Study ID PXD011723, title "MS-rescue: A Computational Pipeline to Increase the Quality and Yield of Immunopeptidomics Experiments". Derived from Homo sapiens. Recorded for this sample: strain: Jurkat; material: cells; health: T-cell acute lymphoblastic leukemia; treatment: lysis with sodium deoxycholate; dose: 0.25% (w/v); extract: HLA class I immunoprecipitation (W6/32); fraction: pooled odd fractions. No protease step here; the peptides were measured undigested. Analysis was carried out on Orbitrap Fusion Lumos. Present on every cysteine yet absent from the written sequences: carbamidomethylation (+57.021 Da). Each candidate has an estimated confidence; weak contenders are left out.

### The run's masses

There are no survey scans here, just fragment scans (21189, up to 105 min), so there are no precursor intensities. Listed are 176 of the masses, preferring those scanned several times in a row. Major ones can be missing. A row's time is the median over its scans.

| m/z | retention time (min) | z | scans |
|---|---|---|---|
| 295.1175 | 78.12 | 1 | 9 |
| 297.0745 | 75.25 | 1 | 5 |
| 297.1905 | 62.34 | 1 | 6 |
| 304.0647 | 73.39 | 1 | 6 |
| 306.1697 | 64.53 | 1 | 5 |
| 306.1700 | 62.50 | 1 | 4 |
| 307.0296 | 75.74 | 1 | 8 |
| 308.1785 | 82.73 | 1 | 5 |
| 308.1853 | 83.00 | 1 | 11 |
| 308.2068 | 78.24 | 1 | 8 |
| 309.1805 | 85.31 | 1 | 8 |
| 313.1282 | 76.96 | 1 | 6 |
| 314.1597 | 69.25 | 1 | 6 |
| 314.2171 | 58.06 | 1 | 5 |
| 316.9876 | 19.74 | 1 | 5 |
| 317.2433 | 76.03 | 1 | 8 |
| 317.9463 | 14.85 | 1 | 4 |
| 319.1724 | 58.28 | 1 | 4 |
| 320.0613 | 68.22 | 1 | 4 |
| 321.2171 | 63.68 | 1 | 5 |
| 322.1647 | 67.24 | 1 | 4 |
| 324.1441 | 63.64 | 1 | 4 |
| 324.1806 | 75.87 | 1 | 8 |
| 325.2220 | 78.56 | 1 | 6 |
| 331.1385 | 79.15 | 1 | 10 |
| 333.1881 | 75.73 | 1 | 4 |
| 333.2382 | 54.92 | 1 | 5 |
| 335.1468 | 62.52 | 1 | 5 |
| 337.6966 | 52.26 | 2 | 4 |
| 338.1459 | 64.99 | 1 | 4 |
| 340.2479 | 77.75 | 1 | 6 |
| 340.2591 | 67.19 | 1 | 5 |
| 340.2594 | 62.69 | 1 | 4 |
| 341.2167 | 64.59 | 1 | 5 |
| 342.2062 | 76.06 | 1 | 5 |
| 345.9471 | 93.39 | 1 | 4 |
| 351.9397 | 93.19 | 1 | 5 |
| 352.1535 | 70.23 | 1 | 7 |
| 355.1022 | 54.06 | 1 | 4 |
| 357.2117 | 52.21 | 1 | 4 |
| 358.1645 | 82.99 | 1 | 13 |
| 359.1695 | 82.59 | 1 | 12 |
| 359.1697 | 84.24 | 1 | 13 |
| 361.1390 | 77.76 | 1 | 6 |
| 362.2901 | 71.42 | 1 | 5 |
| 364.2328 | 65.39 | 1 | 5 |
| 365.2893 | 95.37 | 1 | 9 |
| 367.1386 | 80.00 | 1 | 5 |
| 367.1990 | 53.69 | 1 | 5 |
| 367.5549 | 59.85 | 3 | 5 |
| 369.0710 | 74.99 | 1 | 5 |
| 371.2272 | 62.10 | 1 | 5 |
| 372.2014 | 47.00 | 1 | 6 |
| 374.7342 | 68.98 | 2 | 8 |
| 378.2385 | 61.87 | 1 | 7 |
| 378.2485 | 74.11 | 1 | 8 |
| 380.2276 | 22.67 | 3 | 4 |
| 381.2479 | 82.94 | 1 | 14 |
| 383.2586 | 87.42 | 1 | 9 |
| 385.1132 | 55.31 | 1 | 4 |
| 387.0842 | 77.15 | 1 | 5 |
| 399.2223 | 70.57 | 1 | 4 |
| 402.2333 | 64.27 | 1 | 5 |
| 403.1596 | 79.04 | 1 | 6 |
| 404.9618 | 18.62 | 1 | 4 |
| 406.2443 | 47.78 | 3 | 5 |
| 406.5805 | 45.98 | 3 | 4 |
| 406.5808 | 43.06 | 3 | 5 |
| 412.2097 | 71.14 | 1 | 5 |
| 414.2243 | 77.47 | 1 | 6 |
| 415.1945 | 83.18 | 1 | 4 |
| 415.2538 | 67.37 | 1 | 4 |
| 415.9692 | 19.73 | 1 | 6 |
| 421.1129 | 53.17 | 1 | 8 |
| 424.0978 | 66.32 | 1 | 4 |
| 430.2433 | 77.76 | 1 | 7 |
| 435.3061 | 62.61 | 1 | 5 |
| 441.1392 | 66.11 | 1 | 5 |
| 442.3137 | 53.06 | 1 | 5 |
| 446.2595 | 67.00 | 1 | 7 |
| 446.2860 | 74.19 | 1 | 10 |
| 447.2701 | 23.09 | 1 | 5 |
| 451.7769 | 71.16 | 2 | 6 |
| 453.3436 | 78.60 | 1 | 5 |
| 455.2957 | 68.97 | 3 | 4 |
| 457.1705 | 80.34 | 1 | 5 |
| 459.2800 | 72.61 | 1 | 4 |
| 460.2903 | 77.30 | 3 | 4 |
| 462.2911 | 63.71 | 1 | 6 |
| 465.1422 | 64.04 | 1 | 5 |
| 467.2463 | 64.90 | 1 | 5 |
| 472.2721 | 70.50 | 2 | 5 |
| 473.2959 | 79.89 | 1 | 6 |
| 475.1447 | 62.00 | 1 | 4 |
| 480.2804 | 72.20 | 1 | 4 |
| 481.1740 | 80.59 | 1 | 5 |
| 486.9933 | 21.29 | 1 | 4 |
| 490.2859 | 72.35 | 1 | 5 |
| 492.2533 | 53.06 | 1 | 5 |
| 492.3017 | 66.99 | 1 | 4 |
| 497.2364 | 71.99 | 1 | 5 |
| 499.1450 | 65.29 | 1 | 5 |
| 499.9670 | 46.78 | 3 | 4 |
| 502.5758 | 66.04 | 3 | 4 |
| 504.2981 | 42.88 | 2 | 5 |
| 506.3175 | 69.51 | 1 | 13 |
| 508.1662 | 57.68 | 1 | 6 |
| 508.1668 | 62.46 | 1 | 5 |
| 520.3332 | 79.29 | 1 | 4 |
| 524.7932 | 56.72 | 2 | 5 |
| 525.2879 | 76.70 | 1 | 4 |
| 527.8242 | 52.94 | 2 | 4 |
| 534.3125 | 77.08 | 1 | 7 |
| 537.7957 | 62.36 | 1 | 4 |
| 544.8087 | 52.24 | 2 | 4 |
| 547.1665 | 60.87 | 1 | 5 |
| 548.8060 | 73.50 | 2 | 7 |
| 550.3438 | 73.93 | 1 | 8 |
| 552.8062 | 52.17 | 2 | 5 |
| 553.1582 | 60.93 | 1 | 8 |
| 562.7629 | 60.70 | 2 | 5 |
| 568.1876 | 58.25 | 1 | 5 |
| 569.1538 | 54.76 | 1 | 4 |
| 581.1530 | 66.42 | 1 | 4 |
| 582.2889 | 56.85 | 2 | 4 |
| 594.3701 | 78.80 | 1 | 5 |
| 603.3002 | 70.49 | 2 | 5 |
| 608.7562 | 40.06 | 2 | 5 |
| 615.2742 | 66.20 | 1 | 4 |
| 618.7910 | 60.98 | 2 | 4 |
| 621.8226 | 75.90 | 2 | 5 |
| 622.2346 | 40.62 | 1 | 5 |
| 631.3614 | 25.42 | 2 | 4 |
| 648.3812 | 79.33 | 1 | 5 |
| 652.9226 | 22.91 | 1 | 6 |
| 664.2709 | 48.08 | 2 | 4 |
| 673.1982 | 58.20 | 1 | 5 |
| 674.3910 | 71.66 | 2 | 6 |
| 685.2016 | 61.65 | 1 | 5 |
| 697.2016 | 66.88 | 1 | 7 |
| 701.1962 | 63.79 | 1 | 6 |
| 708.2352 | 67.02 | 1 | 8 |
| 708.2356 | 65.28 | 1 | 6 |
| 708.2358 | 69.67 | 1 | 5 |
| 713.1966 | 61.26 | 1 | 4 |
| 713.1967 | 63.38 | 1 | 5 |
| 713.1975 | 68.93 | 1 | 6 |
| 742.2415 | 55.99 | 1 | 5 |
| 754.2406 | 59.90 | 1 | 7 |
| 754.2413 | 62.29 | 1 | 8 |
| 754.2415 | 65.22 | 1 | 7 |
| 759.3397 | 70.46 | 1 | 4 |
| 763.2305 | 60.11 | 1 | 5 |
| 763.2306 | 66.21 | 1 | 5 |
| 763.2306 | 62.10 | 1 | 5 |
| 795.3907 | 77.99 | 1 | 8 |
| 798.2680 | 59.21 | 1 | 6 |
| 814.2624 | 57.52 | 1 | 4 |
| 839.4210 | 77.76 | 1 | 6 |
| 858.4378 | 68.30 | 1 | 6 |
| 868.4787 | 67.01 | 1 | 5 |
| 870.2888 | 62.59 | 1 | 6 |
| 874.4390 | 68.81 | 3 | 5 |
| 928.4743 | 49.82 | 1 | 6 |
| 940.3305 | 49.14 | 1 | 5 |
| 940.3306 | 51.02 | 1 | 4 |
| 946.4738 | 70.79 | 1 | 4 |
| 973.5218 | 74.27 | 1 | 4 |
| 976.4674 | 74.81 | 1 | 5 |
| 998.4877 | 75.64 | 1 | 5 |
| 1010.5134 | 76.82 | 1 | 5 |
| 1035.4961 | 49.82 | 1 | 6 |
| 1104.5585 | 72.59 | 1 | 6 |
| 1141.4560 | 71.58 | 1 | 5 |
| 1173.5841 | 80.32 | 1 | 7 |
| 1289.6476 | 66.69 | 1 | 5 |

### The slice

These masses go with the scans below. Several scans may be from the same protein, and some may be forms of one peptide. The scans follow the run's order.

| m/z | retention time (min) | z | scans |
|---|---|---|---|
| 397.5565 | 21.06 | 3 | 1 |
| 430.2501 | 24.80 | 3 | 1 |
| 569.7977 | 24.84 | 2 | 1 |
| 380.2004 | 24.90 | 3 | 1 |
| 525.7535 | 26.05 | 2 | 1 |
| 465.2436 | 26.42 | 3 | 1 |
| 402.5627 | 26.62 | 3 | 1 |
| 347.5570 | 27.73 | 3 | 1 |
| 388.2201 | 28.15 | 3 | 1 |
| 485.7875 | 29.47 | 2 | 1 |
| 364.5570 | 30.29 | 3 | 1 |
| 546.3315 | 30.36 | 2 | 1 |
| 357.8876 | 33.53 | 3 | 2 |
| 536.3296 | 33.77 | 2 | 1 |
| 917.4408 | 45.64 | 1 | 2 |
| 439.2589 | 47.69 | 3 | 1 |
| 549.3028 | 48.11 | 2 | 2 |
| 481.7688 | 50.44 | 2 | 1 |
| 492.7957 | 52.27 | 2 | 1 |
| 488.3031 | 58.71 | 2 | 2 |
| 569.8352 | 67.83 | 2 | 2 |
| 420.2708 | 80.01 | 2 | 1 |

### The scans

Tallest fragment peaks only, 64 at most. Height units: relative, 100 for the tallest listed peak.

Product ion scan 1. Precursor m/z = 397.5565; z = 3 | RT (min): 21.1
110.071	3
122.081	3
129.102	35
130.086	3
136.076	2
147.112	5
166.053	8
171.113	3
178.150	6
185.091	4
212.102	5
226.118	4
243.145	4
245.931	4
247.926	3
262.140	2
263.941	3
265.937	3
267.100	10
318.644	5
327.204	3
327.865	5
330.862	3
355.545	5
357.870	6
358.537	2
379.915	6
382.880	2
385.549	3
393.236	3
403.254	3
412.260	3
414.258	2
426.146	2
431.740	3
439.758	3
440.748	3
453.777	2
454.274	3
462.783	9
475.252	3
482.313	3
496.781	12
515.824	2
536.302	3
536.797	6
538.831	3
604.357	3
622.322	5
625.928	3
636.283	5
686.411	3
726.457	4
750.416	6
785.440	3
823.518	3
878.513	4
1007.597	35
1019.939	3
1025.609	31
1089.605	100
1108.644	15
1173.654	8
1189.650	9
Peak assignments: 166.053 is y1+; 171.113 is a2+; 212.102 is PN internal; 243.145 is NK internal; 267.100 is y2+; 439.758 is y7++; 453.777 is b8-H2O++; 454.274 is b8-NH3++; 462.783 is b8++; 496.781 is y8++; 536.302 is y9-H2O++; 536.797 is y9-NH3++; 622.322 is y5+; 750.416 is y6+; 878.513 is y7+; 1007.597 is b9-H2O+; 1025.609 is b9+; 1089.605 is y9+
Ranked matches:
- TPNKKNKITM(+15.99) | firm, 99%
From: 116 kDa U5 small nuclear ribonucleoprotein component (EFTUD2, Q15029)

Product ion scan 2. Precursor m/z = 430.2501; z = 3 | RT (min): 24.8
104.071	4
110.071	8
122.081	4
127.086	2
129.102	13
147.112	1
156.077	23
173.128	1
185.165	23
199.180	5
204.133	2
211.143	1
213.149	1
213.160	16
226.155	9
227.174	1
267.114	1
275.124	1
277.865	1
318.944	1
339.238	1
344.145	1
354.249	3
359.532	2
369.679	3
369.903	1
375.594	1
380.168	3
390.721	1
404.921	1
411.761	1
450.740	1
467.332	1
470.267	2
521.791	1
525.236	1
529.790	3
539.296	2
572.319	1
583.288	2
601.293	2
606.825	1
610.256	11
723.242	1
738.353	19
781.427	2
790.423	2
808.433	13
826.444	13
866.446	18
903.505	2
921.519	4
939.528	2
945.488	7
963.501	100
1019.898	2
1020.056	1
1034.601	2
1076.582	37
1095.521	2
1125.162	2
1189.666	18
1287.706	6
Peak assignments: 110.071 is immonium H; 156.077 is y1+; 185.165 is a2+; 199.180 is LL-CO internal; 211.143 is LP internal; 213.160 is b2+; 226.155 is PK internal; 227.174 is LL internal; 275.124 is y2-H2O+; 339.238 is LPK internal; 354.249 is PKK internal; 359.532 is y9+++; 369.679 is y6++; 380.168 is y3+; 467.332 is LPKK internal; 529.790 is y9-H2O++; 610.256 is y5+; 738.353 is y6+; 866.446 is y7+; 945.488 is y8-H2O+; 963.501 is y8+; 1076.582 is y9+; 1189.666 is y10+
Ranked matches:
- VLLPKKTESHH | firm, 99%
From: Histone H2A type 2-A (H2AC18, Q6FI13) (or a close relative)

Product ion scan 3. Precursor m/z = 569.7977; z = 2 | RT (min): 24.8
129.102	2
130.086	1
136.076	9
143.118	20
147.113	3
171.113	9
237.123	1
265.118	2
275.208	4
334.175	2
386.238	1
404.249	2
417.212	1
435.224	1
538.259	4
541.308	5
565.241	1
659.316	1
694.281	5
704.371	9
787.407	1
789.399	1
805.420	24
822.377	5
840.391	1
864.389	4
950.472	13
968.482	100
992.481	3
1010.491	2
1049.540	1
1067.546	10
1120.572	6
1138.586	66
Peak assignments: 129.102 is y1-H2O+; 130.086 is y1-NH3+; 136.076 is immonium Y; 143.118 is a2+; 147.113 is y1+; 171.113 is b2+; 237.123 is YT-CO internal; 265.118 is YT internal; 275.208 is y2+; 334.175 is b3+; 386.238 is y3-H2O+; 404.249 is y3+; 417.212 is b4-H2O+; 435.224 is b4+; 541.308 is y4+; 565.241 is YTYH internal; 704.371 is y5+; 787.407 is y6-H2O+; 805.420 is y6+; 864.389 is b7+; 950.472 is y7-H2O+; 968.482 is y7+; 992.481 is b8+; 1049.540 is y8-H2O+; 1067.546 is y8+; 1138.586 is precursor+
Ranked matches:
- AVYTYHEKK | firm, 99%
From: Nitric oxide synthase-interacting protein (NOSIP, Q9Y314)

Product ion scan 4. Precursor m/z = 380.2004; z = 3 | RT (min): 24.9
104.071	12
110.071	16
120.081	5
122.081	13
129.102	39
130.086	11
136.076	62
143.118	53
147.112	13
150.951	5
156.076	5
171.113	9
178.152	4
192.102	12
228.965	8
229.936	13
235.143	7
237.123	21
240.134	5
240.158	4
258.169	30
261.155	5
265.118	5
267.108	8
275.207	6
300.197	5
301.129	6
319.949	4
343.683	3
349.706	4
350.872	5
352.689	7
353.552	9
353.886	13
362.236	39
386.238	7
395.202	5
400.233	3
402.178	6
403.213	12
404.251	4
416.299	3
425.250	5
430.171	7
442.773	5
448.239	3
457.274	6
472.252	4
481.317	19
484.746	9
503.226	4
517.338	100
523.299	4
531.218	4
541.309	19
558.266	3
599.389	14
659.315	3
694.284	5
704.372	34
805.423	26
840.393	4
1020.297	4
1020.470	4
Same neutral mass as scan 3, at another charge and at about the same time. Shared peaks include that scan's b2+, y1+, y2+, y3+, y4+, y5+ and y6+.
Peak assignments: 110.071 is immonium H; 129.102 is y1-H2O+; 130.086 is y1-NH3+; 136.076 is immonium Y; 143.118 is a2+; 147.112 is y1+; 171.113 is b2+; 275.207 is y2+; 343.683 is y5-H2O++; 352.689 is y5++; 386.238 is y3-H2O+; 395.202 is HEK internal; 402.178 is TYH internal; 403.213 is y6++; 404.251 is y3+; 430.171 is YHE internal; 484.746 is y7++; 523.299 is y4-H2O+; 531.218 is TYHE internal; 541.309 is y4+; 558.266 is YHEK internal; 704.372 is y5+; 805.423 is y6+
Ranked matches:
- AVYTYHEKK | firm, 99%
From: Nitric oxide synthase-interacting protein (NOSIP, Q9Y314)

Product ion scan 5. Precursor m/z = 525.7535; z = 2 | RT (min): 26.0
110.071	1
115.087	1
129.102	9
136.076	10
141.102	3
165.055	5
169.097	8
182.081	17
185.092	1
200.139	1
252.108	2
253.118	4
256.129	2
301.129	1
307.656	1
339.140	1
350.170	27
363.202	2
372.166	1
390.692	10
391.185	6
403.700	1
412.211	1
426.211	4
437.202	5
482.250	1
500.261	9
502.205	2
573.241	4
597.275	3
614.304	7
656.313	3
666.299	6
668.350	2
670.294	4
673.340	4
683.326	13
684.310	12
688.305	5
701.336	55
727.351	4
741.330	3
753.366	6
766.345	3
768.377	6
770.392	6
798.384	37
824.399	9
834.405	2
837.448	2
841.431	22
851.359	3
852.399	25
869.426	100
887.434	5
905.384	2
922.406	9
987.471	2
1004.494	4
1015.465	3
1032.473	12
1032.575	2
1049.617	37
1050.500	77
Peak assignments: 110.071 is immonium H; 136.076 is immonium Y; 141.102 is PA-CO internal; 169.097 is PA internal; 182.081 is y1+; 185.092 is SP internal; 200.139 is b2+; 252.108 is HN internal; 253.118 is y2+; 256.129 is SPA internal; 301.129 is YH internal; 307.656 is b5++; 339.140 is HNS internal; 350.170 is y3+; 363.202 is b3+; 372.166 is AYH internal; 390.692 is b7-H2O++; 391.185 is b7-NH3++; 426.211 is b8-H2O++; 437.202 is y4+; 482.250 is b4-H2O+; 500.261 is b4+; 502.205 is YHNS internal; 597.275 is b5-NH3+; 614.304 is b5+; 670.294 is y6-H2O+; 673.340 is a6+; 683.326 is b6-H2O+; 684.310 is b6-NH3+; 688.305 is y6+; 701.336 is b6+; 770.392 is a7+; 798.384 is b7+; 841.431 is a8+; 851.359 is y7+; 852.399 is b8-NH3+; 869.426 is b8+; 905.384 is y8-NH3+; 922.406 is y8+; 1050.500 is precursor+
Ranked matches:
- KAYHNSPAY | firm, 99%
From: SWI/SNF-related matrix-associated actin-dependent regulator of chromatin subfamily E member 1 (SMARCE1, Q969G3)

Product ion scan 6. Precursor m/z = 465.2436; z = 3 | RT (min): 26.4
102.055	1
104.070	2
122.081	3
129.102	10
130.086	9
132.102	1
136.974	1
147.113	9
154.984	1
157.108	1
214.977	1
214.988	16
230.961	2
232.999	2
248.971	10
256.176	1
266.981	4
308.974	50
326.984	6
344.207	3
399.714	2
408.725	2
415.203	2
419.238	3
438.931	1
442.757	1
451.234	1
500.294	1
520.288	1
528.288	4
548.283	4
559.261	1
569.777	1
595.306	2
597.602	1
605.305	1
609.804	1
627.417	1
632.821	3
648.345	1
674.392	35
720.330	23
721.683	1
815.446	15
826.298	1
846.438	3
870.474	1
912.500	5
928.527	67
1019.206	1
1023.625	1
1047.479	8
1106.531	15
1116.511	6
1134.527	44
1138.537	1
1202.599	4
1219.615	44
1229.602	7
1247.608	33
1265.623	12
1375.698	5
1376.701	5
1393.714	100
Peak assignments: 102.055 is immonium E; 129.102 is y1-H2O+; 130.086 is y1-NH3+; 147.113 is y1+; 256.176 is b2+; 415.203 is GRNS internal; 419.238 is b3+; 520.288 is a4+; 548.283 is b4+; 559.261 is b10-NH3++; 569.777 is y10++; 605.305 is b5+; 674.392 is y6+; 720.330 is b6+; 846.438 is y8+; 1106.531 is a10+; 1116.511 is b10-H2O+; 1134.527 is b10+; 1138.537 is y10+; 1219.615 is y11-H2O+; 1229.602 is b11-H2O+; 1247.608 is b11+; 1393.714 is precursor+
Ranked matches:
- RVYEGDGRNSLK | firm, 99%
From: Kelch repeat and BTB domain-containing protein 8 (KBTBD8, Q8NFY9)

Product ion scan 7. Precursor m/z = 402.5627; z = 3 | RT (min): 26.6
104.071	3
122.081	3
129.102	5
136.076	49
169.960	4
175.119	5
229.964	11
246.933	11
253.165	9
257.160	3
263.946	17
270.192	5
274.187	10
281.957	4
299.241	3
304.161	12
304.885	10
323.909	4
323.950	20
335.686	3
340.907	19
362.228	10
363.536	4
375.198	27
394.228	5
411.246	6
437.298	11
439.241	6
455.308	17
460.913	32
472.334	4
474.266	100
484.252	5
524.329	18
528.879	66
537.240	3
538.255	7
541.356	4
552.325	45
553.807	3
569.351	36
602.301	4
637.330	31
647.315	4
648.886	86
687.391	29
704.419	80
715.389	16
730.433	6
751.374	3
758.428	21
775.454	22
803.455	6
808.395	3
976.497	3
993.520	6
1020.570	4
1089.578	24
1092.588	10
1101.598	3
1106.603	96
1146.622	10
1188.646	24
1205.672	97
Peak assignments: 136.076 is immonium Y; 253.165 is b2-NH3+; 257.160 is y2-NH3+; 270.192 is b2+; 274.187 is y2+; 437.298 is b4-H2O+; 455.308 is b4+; 474.266 is y4+; 541.356 is a5+; 552.325 is b5-NH3+; 569.351 is b5+; 637.330 is y5+; 715.389 is b6-NH3+; 751.374 is y6+; 775.454 is a7+; 803.455 is b7+; 808.395 is y7+; 1092.588 is y9+; 1205.672 is precursor+
Ranked matches:
- LRKGNYAERV | firm, 99%
From: Histone H2A type 2-A (H2AC18, Q6FI13) (or a close relative)

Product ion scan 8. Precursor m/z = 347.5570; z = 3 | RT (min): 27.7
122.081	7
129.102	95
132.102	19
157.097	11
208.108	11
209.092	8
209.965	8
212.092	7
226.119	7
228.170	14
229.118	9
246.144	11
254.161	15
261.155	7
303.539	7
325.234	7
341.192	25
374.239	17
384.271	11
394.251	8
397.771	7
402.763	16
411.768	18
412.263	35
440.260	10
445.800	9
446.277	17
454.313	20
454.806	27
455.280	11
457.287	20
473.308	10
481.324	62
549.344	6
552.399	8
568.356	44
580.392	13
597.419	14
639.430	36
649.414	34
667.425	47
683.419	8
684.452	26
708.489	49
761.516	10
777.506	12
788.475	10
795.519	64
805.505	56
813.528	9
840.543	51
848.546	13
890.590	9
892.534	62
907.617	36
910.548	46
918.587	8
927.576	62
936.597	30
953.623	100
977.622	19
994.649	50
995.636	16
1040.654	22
Peak assignments: 132.102 is y1+; 157.097 is a2+; 229.118 is y2-NH3+; 246.144 is y2+; 341.192 is b3+; 374.239 is y3+; 384.271 is RVK internal; 412.263 is a4+; 440.260 is b4+; 446.277 is b8-H2O++; 455.280 is b8++; 473.308 is y4+; 481.324 is PRVK internal; 568.356 is b5+; 580.392 is PRVKV internal; 639.430 is a6+; 649.414 is b6-H2O+; 667.425 is b6+; 708.489 is PRVKVK internal; 777.506 is b7-H2O+; 795.519 is b7+; 892.534 is b8-NH3+; 936.597 is y8-NH3+; 953.623 is y8+; 1040.654 is precursor+
Ranked matches:
- SPRVKVKNL | firm, 99%
From: Trifunctional purine biosynthetic protein adenosine-3 (GART, P22102)

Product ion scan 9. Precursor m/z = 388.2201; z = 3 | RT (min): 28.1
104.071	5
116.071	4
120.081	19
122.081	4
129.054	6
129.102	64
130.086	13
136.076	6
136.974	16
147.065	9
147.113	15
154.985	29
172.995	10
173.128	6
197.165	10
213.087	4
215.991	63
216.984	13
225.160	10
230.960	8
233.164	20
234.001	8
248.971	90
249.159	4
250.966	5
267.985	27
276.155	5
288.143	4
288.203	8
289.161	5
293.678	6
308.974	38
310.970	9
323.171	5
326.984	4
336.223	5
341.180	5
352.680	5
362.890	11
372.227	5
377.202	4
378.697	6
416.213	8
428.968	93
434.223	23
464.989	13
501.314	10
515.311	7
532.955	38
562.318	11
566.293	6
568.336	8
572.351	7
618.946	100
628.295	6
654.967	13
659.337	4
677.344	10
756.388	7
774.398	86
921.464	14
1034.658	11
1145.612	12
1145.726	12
Peak assignments: 120.081 is immonium F; 129.102 is y1-H2O+; 130.086 is y1-NH3+; 147.113 is y1+; 225.160 is b2-NH3+; 276.155 is y2+; 341.180 is PDK internal; 372.227 is b3-NH3+; 377.202 is y3+; 378.697 is y7-H2O++; 416.213 is y4-H2O+; 434.223 is y4+; 562.318 is y5+; 628.295 is PDKGTE internal; 659.337 is y6-H2O+; 677.344 is y6+; 756.388 is y7-H2O+; 774.398 is y7+; 921.464 is y8+
Ranked matches:
- KLFPDKGTEK | firm, 99%
From: DENN domain-containing protein 4C (DENND4C, Q5VZ89)

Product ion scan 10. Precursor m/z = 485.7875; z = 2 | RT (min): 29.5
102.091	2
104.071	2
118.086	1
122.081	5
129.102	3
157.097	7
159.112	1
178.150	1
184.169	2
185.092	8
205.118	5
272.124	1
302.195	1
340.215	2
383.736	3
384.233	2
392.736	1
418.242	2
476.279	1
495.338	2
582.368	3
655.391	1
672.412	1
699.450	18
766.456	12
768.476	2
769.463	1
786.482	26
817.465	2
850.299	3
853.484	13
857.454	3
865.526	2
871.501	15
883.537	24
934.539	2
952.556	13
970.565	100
Peak assignments: 118.086 is y1+; 157.097 is a2+; 185.092 is b2+; 205.118 is y2+; 272.124 is b3+; 383.736 is b7++; 418.242 is b8-H2O++; 495.338 is PRLK internal; 582.368 is PRLKS internal; 699.450 is y6+; 766.456 is b7+; 768.476 is y7-H2O+; 769.463 is y7-NH3+; 786.482 is y7+; 853.484 is b8+; 865.526 is y8-H2O+; 883.537 is y8+; 970.565 is precursor+
Ranked matches:
- SPSPRLKSV | firm, 99%
From: Phospholipase ABHD3 (ABHD3, Q8WU67)

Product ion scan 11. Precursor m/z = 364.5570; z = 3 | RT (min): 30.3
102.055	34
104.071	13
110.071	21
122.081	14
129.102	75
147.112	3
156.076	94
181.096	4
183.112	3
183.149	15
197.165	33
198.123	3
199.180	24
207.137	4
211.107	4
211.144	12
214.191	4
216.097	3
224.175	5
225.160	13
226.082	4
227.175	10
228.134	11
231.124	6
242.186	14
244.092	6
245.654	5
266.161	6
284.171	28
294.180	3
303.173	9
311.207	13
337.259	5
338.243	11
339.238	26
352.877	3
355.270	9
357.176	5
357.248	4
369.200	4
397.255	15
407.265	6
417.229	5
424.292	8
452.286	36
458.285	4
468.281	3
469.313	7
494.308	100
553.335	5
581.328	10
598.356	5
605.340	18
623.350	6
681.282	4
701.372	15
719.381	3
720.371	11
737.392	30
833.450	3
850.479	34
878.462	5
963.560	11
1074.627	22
Peak assignments: 102.055 is immonium E; 110.071 is immonium H; 156.076 is y1+; 183.149 is PL-CO internal; 199.180 is IL-CO internal; 211.144 is PL internal; 214.191 is a2+; 216.097 is NE-CO internal; 224.175 is b2-H2O+; 225.160 is b2-NH3+; 226.082 is NE-H2O internal; 227.175 is IL internal; 228.134 is LN internal; 242.186 is b2+; 244.092 is NE internal; 266.161 is y2-H2O+; 284.171 is y2+; 303.173 is y5-H2O++; 337.259 is b3-H2O+; 338.243 is b3-NH3+; 339.238 is PLK internal; 355.270 is b3+; 357.176 is LNE internal; 369.200 is y6++; 397.255 is y3+; 417.229 is y7-NH3++; 452.286 is b4-NH3+; 468.281 is EPLK internal; 469.313 is b4+; 494.308 is y4+; 581.328 is b5-NH3+; 598.356 is b5+; 605.340 is y5-H2O+; 623.350 is y5+; 719.381 is y6-H2O+; 720.371 is y6-NH3+; 737.392 is y6+; 833.450 is y7-NH3+; 850.479 is y7+; 963.560 is y8+
Ranked matches:
- KILNEPLKH | firm, 99%
From: Small ribosomal subunit protein uS2m (MRPS2, Q9Y399)

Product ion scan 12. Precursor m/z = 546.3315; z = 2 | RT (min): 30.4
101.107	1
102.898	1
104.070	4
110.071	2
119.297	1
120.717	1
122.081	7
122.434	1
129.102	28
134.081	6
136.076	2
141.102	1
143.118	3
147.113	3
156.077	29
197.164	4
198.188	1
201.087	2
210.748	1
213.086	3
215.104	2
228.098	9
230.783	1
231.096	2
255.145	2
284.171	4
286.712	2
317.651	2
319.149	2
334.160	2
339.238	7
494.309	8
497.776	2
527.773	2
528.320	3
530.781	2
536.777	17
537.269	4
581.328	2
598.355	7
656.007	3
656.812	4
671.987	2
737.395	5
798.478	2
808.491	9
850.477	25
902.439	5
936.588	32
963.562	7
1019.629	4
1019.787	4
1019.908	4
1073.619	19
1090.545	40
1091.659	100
Same neutral mass as scan 11, in a different charge state and at about the same time. The peaks in common include scan 11's b5+, y1+, y2+, y4+, y6+, y7+ and y8+.
Peak assignments: 101.107 is a1+; 110.071 is immonium H; 156.077 is y1+; 284.171 is y2+; 339.238 is PLK internal; 494.309 is y4+; 581.328 is b5-NH3+; 598.355 is b5+; 737.395 is y6+; 808.491 is b7+; 850.477 is y7+; 936.588 is b8+; 963.562 is y8+; 1091.659 is precursor+
Ranked matches:
- KILNEPLKH | firm, 99%
From: Small ribosomal subunit protein uS2m (MRPS2, Q9Y399)

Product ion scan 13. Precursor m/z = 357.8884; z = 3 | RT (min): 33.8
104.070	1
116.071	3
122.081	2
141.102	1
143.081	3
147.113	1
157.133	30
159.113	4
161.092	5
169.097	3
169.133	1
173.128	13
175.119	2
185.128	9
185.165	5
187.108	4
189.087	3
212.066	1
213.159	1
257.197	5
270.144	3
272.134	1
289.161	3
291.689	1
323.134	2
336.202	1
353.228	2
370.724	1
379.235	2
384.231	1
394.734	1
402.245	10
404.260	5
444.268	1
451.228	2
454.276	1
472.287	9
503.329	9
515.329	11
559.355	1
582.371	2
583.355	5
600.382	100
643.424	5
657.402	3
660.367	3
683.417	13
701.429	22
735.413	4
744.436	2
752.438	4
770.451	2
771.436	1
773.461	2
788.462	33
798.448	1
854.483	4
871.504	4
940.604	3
Peak assignments: 116.071 is y2-NH3++; 147.113 is y1+; 157.133 is a2+; 159.113 is VS-CO internal; 161.092 is ST-CO internal; 169.097 is VS-H2O internal; 185.128 is b2+; 185.165 is LV-CO internal; 187.108 is VS internal; 189.087 is ST internal; 213.159 is LV internal; 291.689 is y5-H2O++; 353.228 is PVR internal; 394.734 is y7++; 404.260 is y3+; 444.268 is y8++; 454.276 is b9-H2O++; 503.329 is y4+; 582.371 is y5-H2O+; 583.355 is y5-NH3+; 600.382 is y5+; 683.417 is y6-H2O+; 701.429 is y6+; 770.451 is y7-H2O+; 771.436 is y7-NH3+; 788.462 is y7+
Ranked matches:
- ALVSTPVRTK | firm, 99%
From: Nuclear receptor corepressor 1 (NCOR1, O75376)
Apparently also in the isolation window: SLNNKILNR, charge 3, m/z 357.88; its peaks: 175.119 is y1+; 289.161 is y2+; 402.245 is y3+; 515.329 is y4+; 643.424 is y5+; 871.504 is y7+

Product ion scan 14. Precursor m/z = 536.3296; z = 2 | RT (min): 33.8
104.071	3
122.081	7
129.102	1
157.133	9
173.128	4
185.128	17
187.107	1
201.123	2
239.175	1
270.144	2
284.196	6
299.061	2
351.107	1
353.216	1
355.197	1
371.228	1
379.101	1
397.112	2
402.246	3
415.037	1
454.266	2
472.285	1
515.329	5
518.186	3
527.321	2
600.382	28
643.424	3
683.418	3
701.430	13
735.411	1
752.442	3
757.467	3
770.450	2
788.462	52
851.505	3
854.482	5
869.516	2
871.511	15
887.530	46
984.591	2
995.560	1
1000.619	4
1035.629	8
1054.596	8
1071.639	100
The same neutral mass as scan 13, at another charge and at about the same time. Shared peaks include that scan's b2+, y5+, y6+ and y7+.
Peak assignments: 129.102 is y1-H2O+; 157.133 is a2+; 185.128 is b2+; 187.107 is VS internal; 284.196 is b3+; 353.216 is b4-H2O+; 371.228 is b4+; 454.266 is b5-H2O+; 527.321 is precursor-H2O++; 600.382 is y5+; 683.418 is y6-H2O+; 701.430 is y6+; 770.450 is y7-H2O+; 788.462 is y7+; 869.516 is y8-H2O+; 887.530 is y8+; 1000.619 is y9+
Ranked matches:
- ALVSTPVRTK | firm, 99%
From: Nuclear receptor corepressor 1 (NCOR1, O75376)
Apparently also in the isolation window: SLNNKILNR, charge 2, m/z 536.32; its peaks: 201.123 is b2+; 402.246 is y3+; 515.329 is y4+; 643.424 is y5+; 757.467 is y6+; 871.511 is y7+; 984.591 is y8+

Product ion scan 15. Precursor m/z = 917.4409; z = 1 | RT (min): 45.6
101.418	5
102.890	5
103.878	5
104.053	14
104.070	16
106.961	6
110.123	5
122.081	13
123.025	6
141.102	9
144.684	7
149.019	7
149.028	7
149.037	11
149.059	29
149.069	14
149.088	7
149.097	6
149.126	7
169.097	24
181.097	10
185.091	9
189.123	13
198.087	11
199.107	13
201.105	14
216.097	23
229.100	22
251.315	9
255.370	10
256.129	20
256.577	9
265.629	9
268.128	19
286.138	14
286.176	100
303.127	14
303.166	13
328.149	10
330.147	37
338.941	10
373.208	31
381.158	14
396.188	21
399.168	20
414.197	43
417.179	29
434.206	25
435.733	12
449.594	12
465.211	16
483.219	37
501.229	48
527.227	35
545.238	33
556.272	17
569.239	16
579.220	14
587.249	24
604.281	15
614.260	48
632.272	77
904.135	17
Peak assignments: 104.053 is immonium M; 189.123 is y2+; 201.105 is a2+; 229.100 is b2+; 256.129 is SPA internal; 268.128 is PTS-H2O internal; 286.138 is PTS internal; 286.176 is y3+; 303.127 is SQS internal; 330.147 is b3+; 373.208 is y4+; 399.168 is b4-H2O+; 414.197 is PTSQ internal; 417.179 is b4+; 501.229 is PTSQS internal; 527.227 is b5-H2O+; 545.238 is b5+; 614.260 is b6-H2O+; 632.272 is b6+
Ranked matches:
- MPTSQSPAV | firm, 99%
From: Transcription initiation factor TFIID subunit 9 (TAF9, Q16594)

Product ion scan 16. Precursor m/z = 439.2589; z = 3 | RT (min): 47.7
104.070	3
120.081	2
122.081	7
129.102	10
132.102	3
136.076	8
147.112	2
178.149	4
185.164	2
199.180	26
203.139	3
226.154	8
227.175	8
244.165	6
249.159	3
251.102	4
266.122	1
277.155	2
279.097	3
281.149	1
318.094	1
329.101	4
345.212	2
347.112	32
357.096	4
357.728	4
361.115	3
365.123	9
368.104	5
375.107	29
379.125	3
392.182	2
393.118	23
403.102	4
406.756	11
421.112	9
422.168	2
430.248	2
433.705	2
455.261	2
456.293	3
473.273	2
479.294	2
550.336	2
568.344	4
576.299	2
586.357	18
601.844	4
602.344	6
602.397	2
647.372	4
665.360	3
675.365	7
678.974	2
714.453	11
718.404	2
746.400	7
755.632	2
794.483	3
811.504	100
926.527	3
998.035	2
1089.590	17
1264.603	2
Peak assignments: 129.102 is y1-H2O+; 136.076 is immonium Y; 147.112 is y1+; 199.180 is a2+; 226.154 is y2-H2O+; 227.175 is b2+; 244.165 is y2+; 249.159 is IY-CO internal; 251.102 is YD-CO internal; 277.155 is IY internal; 279.097 is YD internal; 345.212 is y3+; 357.728 is y6++; 392.182 is IYD internal; 455.261 is y4-H2O+; 473.273 is y4+; 568.344 is y5-H2O+; 586.357 is y5+; 601.844 is y10++; 714.453 is y6+; 794.483 is y7-NH3+; 811.504 is y7+; 926.527 is y8+; 1089.590 is y9+
Ranked matches:
- IIYDPKLQTPK | firm, 99%
From: Copper-transporting ATPase 1 (ATP7A, Q04656)

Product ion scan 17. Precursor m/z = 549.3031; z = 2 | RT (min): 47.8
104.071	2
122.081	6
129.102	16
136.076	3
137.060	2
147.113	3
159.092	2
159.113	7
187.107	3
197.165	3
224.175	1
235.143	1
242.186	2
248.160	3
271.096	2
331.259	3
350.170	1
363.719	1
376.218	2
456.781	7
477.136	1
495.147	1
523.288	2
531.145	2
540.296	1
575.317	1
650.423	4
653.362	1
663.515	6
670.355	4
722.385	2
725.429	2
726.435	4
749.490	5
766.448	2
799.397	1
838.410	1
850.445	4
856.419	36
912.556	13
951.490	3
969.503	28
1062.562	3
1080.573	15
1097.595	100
Peak assignments: 129.102 is y1-H2O+; 147.113 is y1+; 224.175 is b2-H2O+; 242.186 is b2+; 248.160 is y2+; 376.218 is y3+; 523.288 is y4+; 540.296 is precursor-H2O++; 575.317 is b5+; 670.355 is y5+; 722.385 is b6+; 799.397 is y6+; 838.410 is y7-H2O+; 850.445 is b7+; 856.419 is y7+; 951.490 is b8+; 969.503 is y8+; 1097.595 is precursor+
Ranked matches:
- KLGEFFQTK | firm, 99%
From: 116 kDa U5 small nuclear ribonucleoprotein component (EFTUD2, Q15029)
Apparently also in the isolation window: SVYVYKVLK, charge 2, m/z 549.83; its peaks: 187.107 is b2+; 350.170 is b3+; 650.423 is y5+; 749.490 is y6+; 912.556 is y7+

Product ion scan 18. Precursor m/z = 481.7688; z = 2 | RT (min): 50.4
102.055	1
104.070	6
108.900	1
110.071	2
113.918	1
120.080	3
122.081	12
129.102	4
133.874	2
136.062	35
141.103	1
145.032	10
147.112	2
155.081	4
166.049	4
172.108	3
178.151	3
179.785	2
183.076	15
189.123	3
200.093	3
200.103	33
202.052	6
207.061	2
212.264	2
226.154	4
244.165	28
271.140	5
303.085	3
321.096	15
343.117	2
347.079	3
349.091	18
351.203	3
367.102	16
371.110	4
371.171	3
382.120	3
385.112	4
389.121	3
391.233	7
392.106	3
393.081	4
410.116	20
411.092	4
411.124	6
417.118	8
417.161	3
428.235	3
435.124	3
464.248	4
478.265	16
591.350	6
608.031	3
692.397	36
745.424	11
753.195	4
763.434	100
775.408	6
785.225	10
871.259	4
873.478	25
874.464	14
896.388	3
Peak assignments: 120.080 is immonium F; 129.102 is y1-H2O+; 147.112 is y1+; 172.108 is a2+; 183.076 is b2-NH3+; 200.103 is b2+; 226.154 is y2-H2O+; 244.165 is y2+; 271.140 is b3+; 391.233 is y3+; 478.265 is y4+; 591.350 is y5+; 692.397 is y6+; 745.424 is y7-H2O+; 763.434 is y7+; 873.478 is y8-H2O+; 874.464 is y8-NH3+
Ranked matches:
- AQATISFPK | firm, 99%
From: Cell division control protein 6 homolog (CDC6, Q99741)

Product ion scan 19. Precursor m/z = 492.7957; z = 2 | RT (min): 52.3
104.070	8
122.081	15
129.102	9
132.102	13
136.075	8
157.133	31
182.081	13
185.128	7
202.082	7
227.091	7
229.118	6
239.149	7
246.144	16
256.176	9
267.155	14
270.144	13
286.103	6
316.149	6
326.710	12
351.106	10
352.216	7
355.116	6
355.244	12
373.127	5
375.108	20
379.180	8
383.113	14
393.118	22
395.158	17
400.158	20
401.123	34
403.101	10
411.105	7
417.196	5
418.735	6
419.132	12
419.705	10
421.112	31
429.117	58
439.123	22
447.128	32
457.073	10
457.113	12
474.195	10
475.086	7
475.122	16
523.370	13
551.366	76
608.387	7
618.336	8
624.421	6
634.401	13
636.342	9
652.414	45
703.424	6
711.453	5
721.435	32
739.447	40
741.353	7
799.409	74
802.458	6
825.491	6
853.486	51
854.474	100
Peak assignments: 132.102 is y1+; 229.118 is y2-NH3+; 239.149 is b2-NH3+; 246.144 is y2+; 256.176 is b2+; 316.149 is y3-NH3+; 326.710 is b6++; 355.244 is b3+; 417.196 is y4-NH3+; 418.735 is b8-NH3++; 523.370 is a5+; 551.366 is b5+; 624.421 is a6+; 634.401 is b6-H2O+; 652.414 is b6+; 711.453 is a7+; 721.435 is b7-H2O+; 739.447 is b7+; 825.491 is a8+; 853.486 is b8+
Ranked matches:
- VRVPVTSNL | firm, 99%
From: Integrator complex subunit 2 (INTS2, Q9H0H0)

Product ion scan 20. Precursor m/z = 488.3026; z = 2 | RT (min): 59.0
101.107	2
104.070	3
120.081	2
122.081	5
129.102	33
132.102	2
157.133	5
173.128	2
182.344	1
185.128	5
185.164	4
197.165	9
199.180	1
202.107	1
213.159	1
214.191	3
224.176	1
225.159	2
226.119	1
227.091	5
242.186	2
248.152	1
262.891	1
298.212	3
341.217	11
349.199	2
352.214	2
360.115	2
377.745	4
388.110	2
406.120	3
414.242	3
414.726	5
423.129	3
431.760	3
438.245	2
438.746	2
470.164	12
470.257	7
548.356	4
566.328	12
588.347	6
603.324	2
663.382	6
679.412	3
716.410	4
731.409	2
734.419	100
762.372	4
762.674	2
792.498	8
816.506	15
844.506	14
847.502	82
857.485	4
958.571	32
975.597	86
Peak assignments: 101.107 is a1+; 120.081 is immonium F; 132.102 is y1+; 157.133 is IA-CO internal; 185.128 is IA internal; 214.191 is a2+; 224.176 is b2-H2O+; 225.159 is b2-NH3+; 242.186 is b2+; 414.242 is b7-NH3++; 548.356 is y4+; 663.382 is y5+; 716.410 is y6-H2O+; 734.419 is y6+; 816.506 is a7+; 844.506 is b7+; 847.502 is y7+; 975.597 is precursor+
Ranked matches:
- KIADRFLL | firm, 98%
From: LIM domain transcription factor LMO4 (LMO4, P61968)

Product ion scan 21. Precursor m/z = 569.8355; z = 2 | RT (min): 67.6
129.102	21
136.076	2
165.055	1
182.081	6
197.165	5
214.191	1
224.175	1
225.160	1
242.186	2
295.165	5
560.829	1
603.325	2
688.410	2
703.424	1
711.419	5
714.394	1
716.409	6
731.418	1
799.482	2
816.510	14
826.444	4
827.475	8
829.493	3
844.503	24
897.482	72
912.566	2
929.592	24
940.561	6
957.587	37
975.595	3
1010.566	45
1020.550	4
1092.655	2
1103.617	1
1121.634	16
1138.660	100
Against scan 20, the neutral mass is about 163.07 Da heavier. The peaks in common include scan 20's b2+ and b7+. Moved by the same mass: that scan's y1+ to 295.165 (y2+ here), y4+ to 711.419 (y5+ here), y5+ to 826.444 (y6+ here), y6+ to 897.482 (y7+ here), y7+ to 1010.566 (y8+ here).
Peak assignments: 136.076 is immonium Y; 182.081 is y1+; 214.191 is a2+; 224.175 is b2-H2O+; 225.160 is b2-NH3+; 242.186 is b2+; 295.165 is y2+; 560.829 is precursor-H2O++; 703.424 is a6+; 711.419 is y5+; 714.394 is b6-NH3+; 731.418 is b6+; 816.510 is a7+; 826.444 is y6+; 827.475 is b7-NH3+; 844.503 is b7+; 897.482 is y7+; 929.592 is a8+; 940.561 is b8-NH3+; 957.587 is b8+; 1010.566 is y8+; 1138.660 is precursor+
Ranked matches:
- KIADRFLLY | firm, 99%
From: LIM domain transcription factor LMO4 (LMO4, P61968)

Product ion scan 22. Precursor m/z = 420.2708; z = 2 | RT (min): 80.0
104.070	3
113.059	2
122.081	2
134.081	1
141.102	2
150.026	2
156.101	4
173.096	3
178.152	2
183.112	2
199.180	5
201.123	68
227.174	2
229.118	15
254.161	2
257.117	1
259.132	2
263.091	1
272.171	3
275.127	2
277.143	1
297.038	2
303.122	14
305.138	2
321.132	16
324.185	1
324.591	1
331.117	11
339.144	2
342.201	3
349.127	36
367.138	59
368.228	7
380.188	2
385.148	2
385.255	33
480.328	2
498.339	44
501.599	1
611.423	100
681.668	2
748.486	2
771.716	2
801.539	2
Peak assignments: 199.180 is LL-CO internal; 201.123 is a2+; 227.174 is LL internal; 229.118 is b2+; 254.161 is y2-H2O+; 272.171 is y2+; 342.201 is b3+; 368.228 is y3-NH3+; 385.255 is y3+; 480.328 is y4-H2O+; 498.339 is y4+; 611.423 is y5+
Ranked matches:
- VELLIRP | fair, 75%

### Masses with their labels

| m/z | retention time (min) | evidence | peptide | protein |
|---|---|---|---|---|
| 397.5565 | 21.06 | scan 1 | TPNKKNKITM(+15.99) | EFTUD2 |
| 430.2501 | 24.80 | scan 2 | VLLPKKTESHH | H2AC18 (or a close relative) |
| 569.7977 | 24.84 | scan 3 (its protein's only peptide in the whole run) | AVYTYHEKK | NOSIP (rests on one peptide) |
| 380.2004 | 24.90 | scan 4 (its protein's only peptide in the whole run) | AVYTYHEKK | NOSIP (rests on one peptide) |
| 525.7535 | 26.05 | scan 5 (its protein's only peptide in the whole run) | KAYHNSPAY | SMARCE1 (rests on one peptide) |
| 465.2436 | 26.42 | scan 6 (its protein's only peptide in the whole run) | RVYEGDGRNSLK | KBTBD8 (rests on one peptide) |
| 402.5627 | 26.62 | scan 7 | LRKGNYAERV | H2AC18 (or a close relative) |
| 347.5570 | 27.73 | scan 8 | SPRVKVKNL | GART |
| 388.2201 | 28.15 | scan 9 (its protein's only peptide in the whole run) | KLFPDKGTEK | DENND4C (rests on one peptide) |
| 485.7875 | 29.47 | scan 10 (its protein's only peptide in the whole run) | SPSPRLKSV | ABHD3 (rests on one peptide) |
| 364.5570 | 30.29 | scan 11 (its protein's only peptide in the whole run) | KILNEPLKH | MRPS2 (rests on one peptide) |
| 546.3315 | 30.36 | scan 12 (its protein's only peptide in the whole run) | KILNEPLKH | MRPS2 (rests on one peptide) |
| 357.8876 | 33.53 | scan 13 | ALVSTPVRTK | NCOR1 |
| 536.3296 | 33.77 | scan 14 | ALVSTPVRTK | NCOR1 |
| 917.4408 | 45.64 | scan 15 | MPTSQSPAV | TAF9 |
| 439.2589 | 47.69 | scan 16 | IIYDPKLQTPK | ATP7A |
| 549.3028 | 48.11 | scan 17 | KLGEFFQTK | EFTUD2 |
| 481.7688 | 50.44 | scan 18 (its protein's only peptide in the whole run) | AQATISFPK | CDC6 (rests on one peptide) |
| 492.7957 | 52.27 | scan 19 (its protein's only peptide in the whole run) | VRVPVTSNL | INTS2 (rests on one peptide) |
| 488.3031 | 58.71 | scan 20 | KIADRFLL | LMO4 |
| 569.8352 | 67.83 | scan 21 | KIADRFLLY | LMO4 |
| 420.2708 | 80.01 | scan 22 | VELLIRP (uncertain) | - |

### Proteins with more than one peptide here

- Scans 1 and 17: 2 peptides of 116 kDa U5 small nuclear ribonucleoprotein component (EFTUD2, Q15029). These scans cover residues 678-687 and 713-721 of its 972 residues.
- Scans 2 and 7: 2 peptides of Histone H2A type 2-A (H2AC18, Q6FI13). These scans cover residues 35-44 and 115-125 of its 130 residues. Each could also come from a close relative.
- Scans 20 and 21: 2 peptides of LIM domain transcription factor LMO4 (LMO4, P61968). These scans cover residues 29-37 of its 165 residues.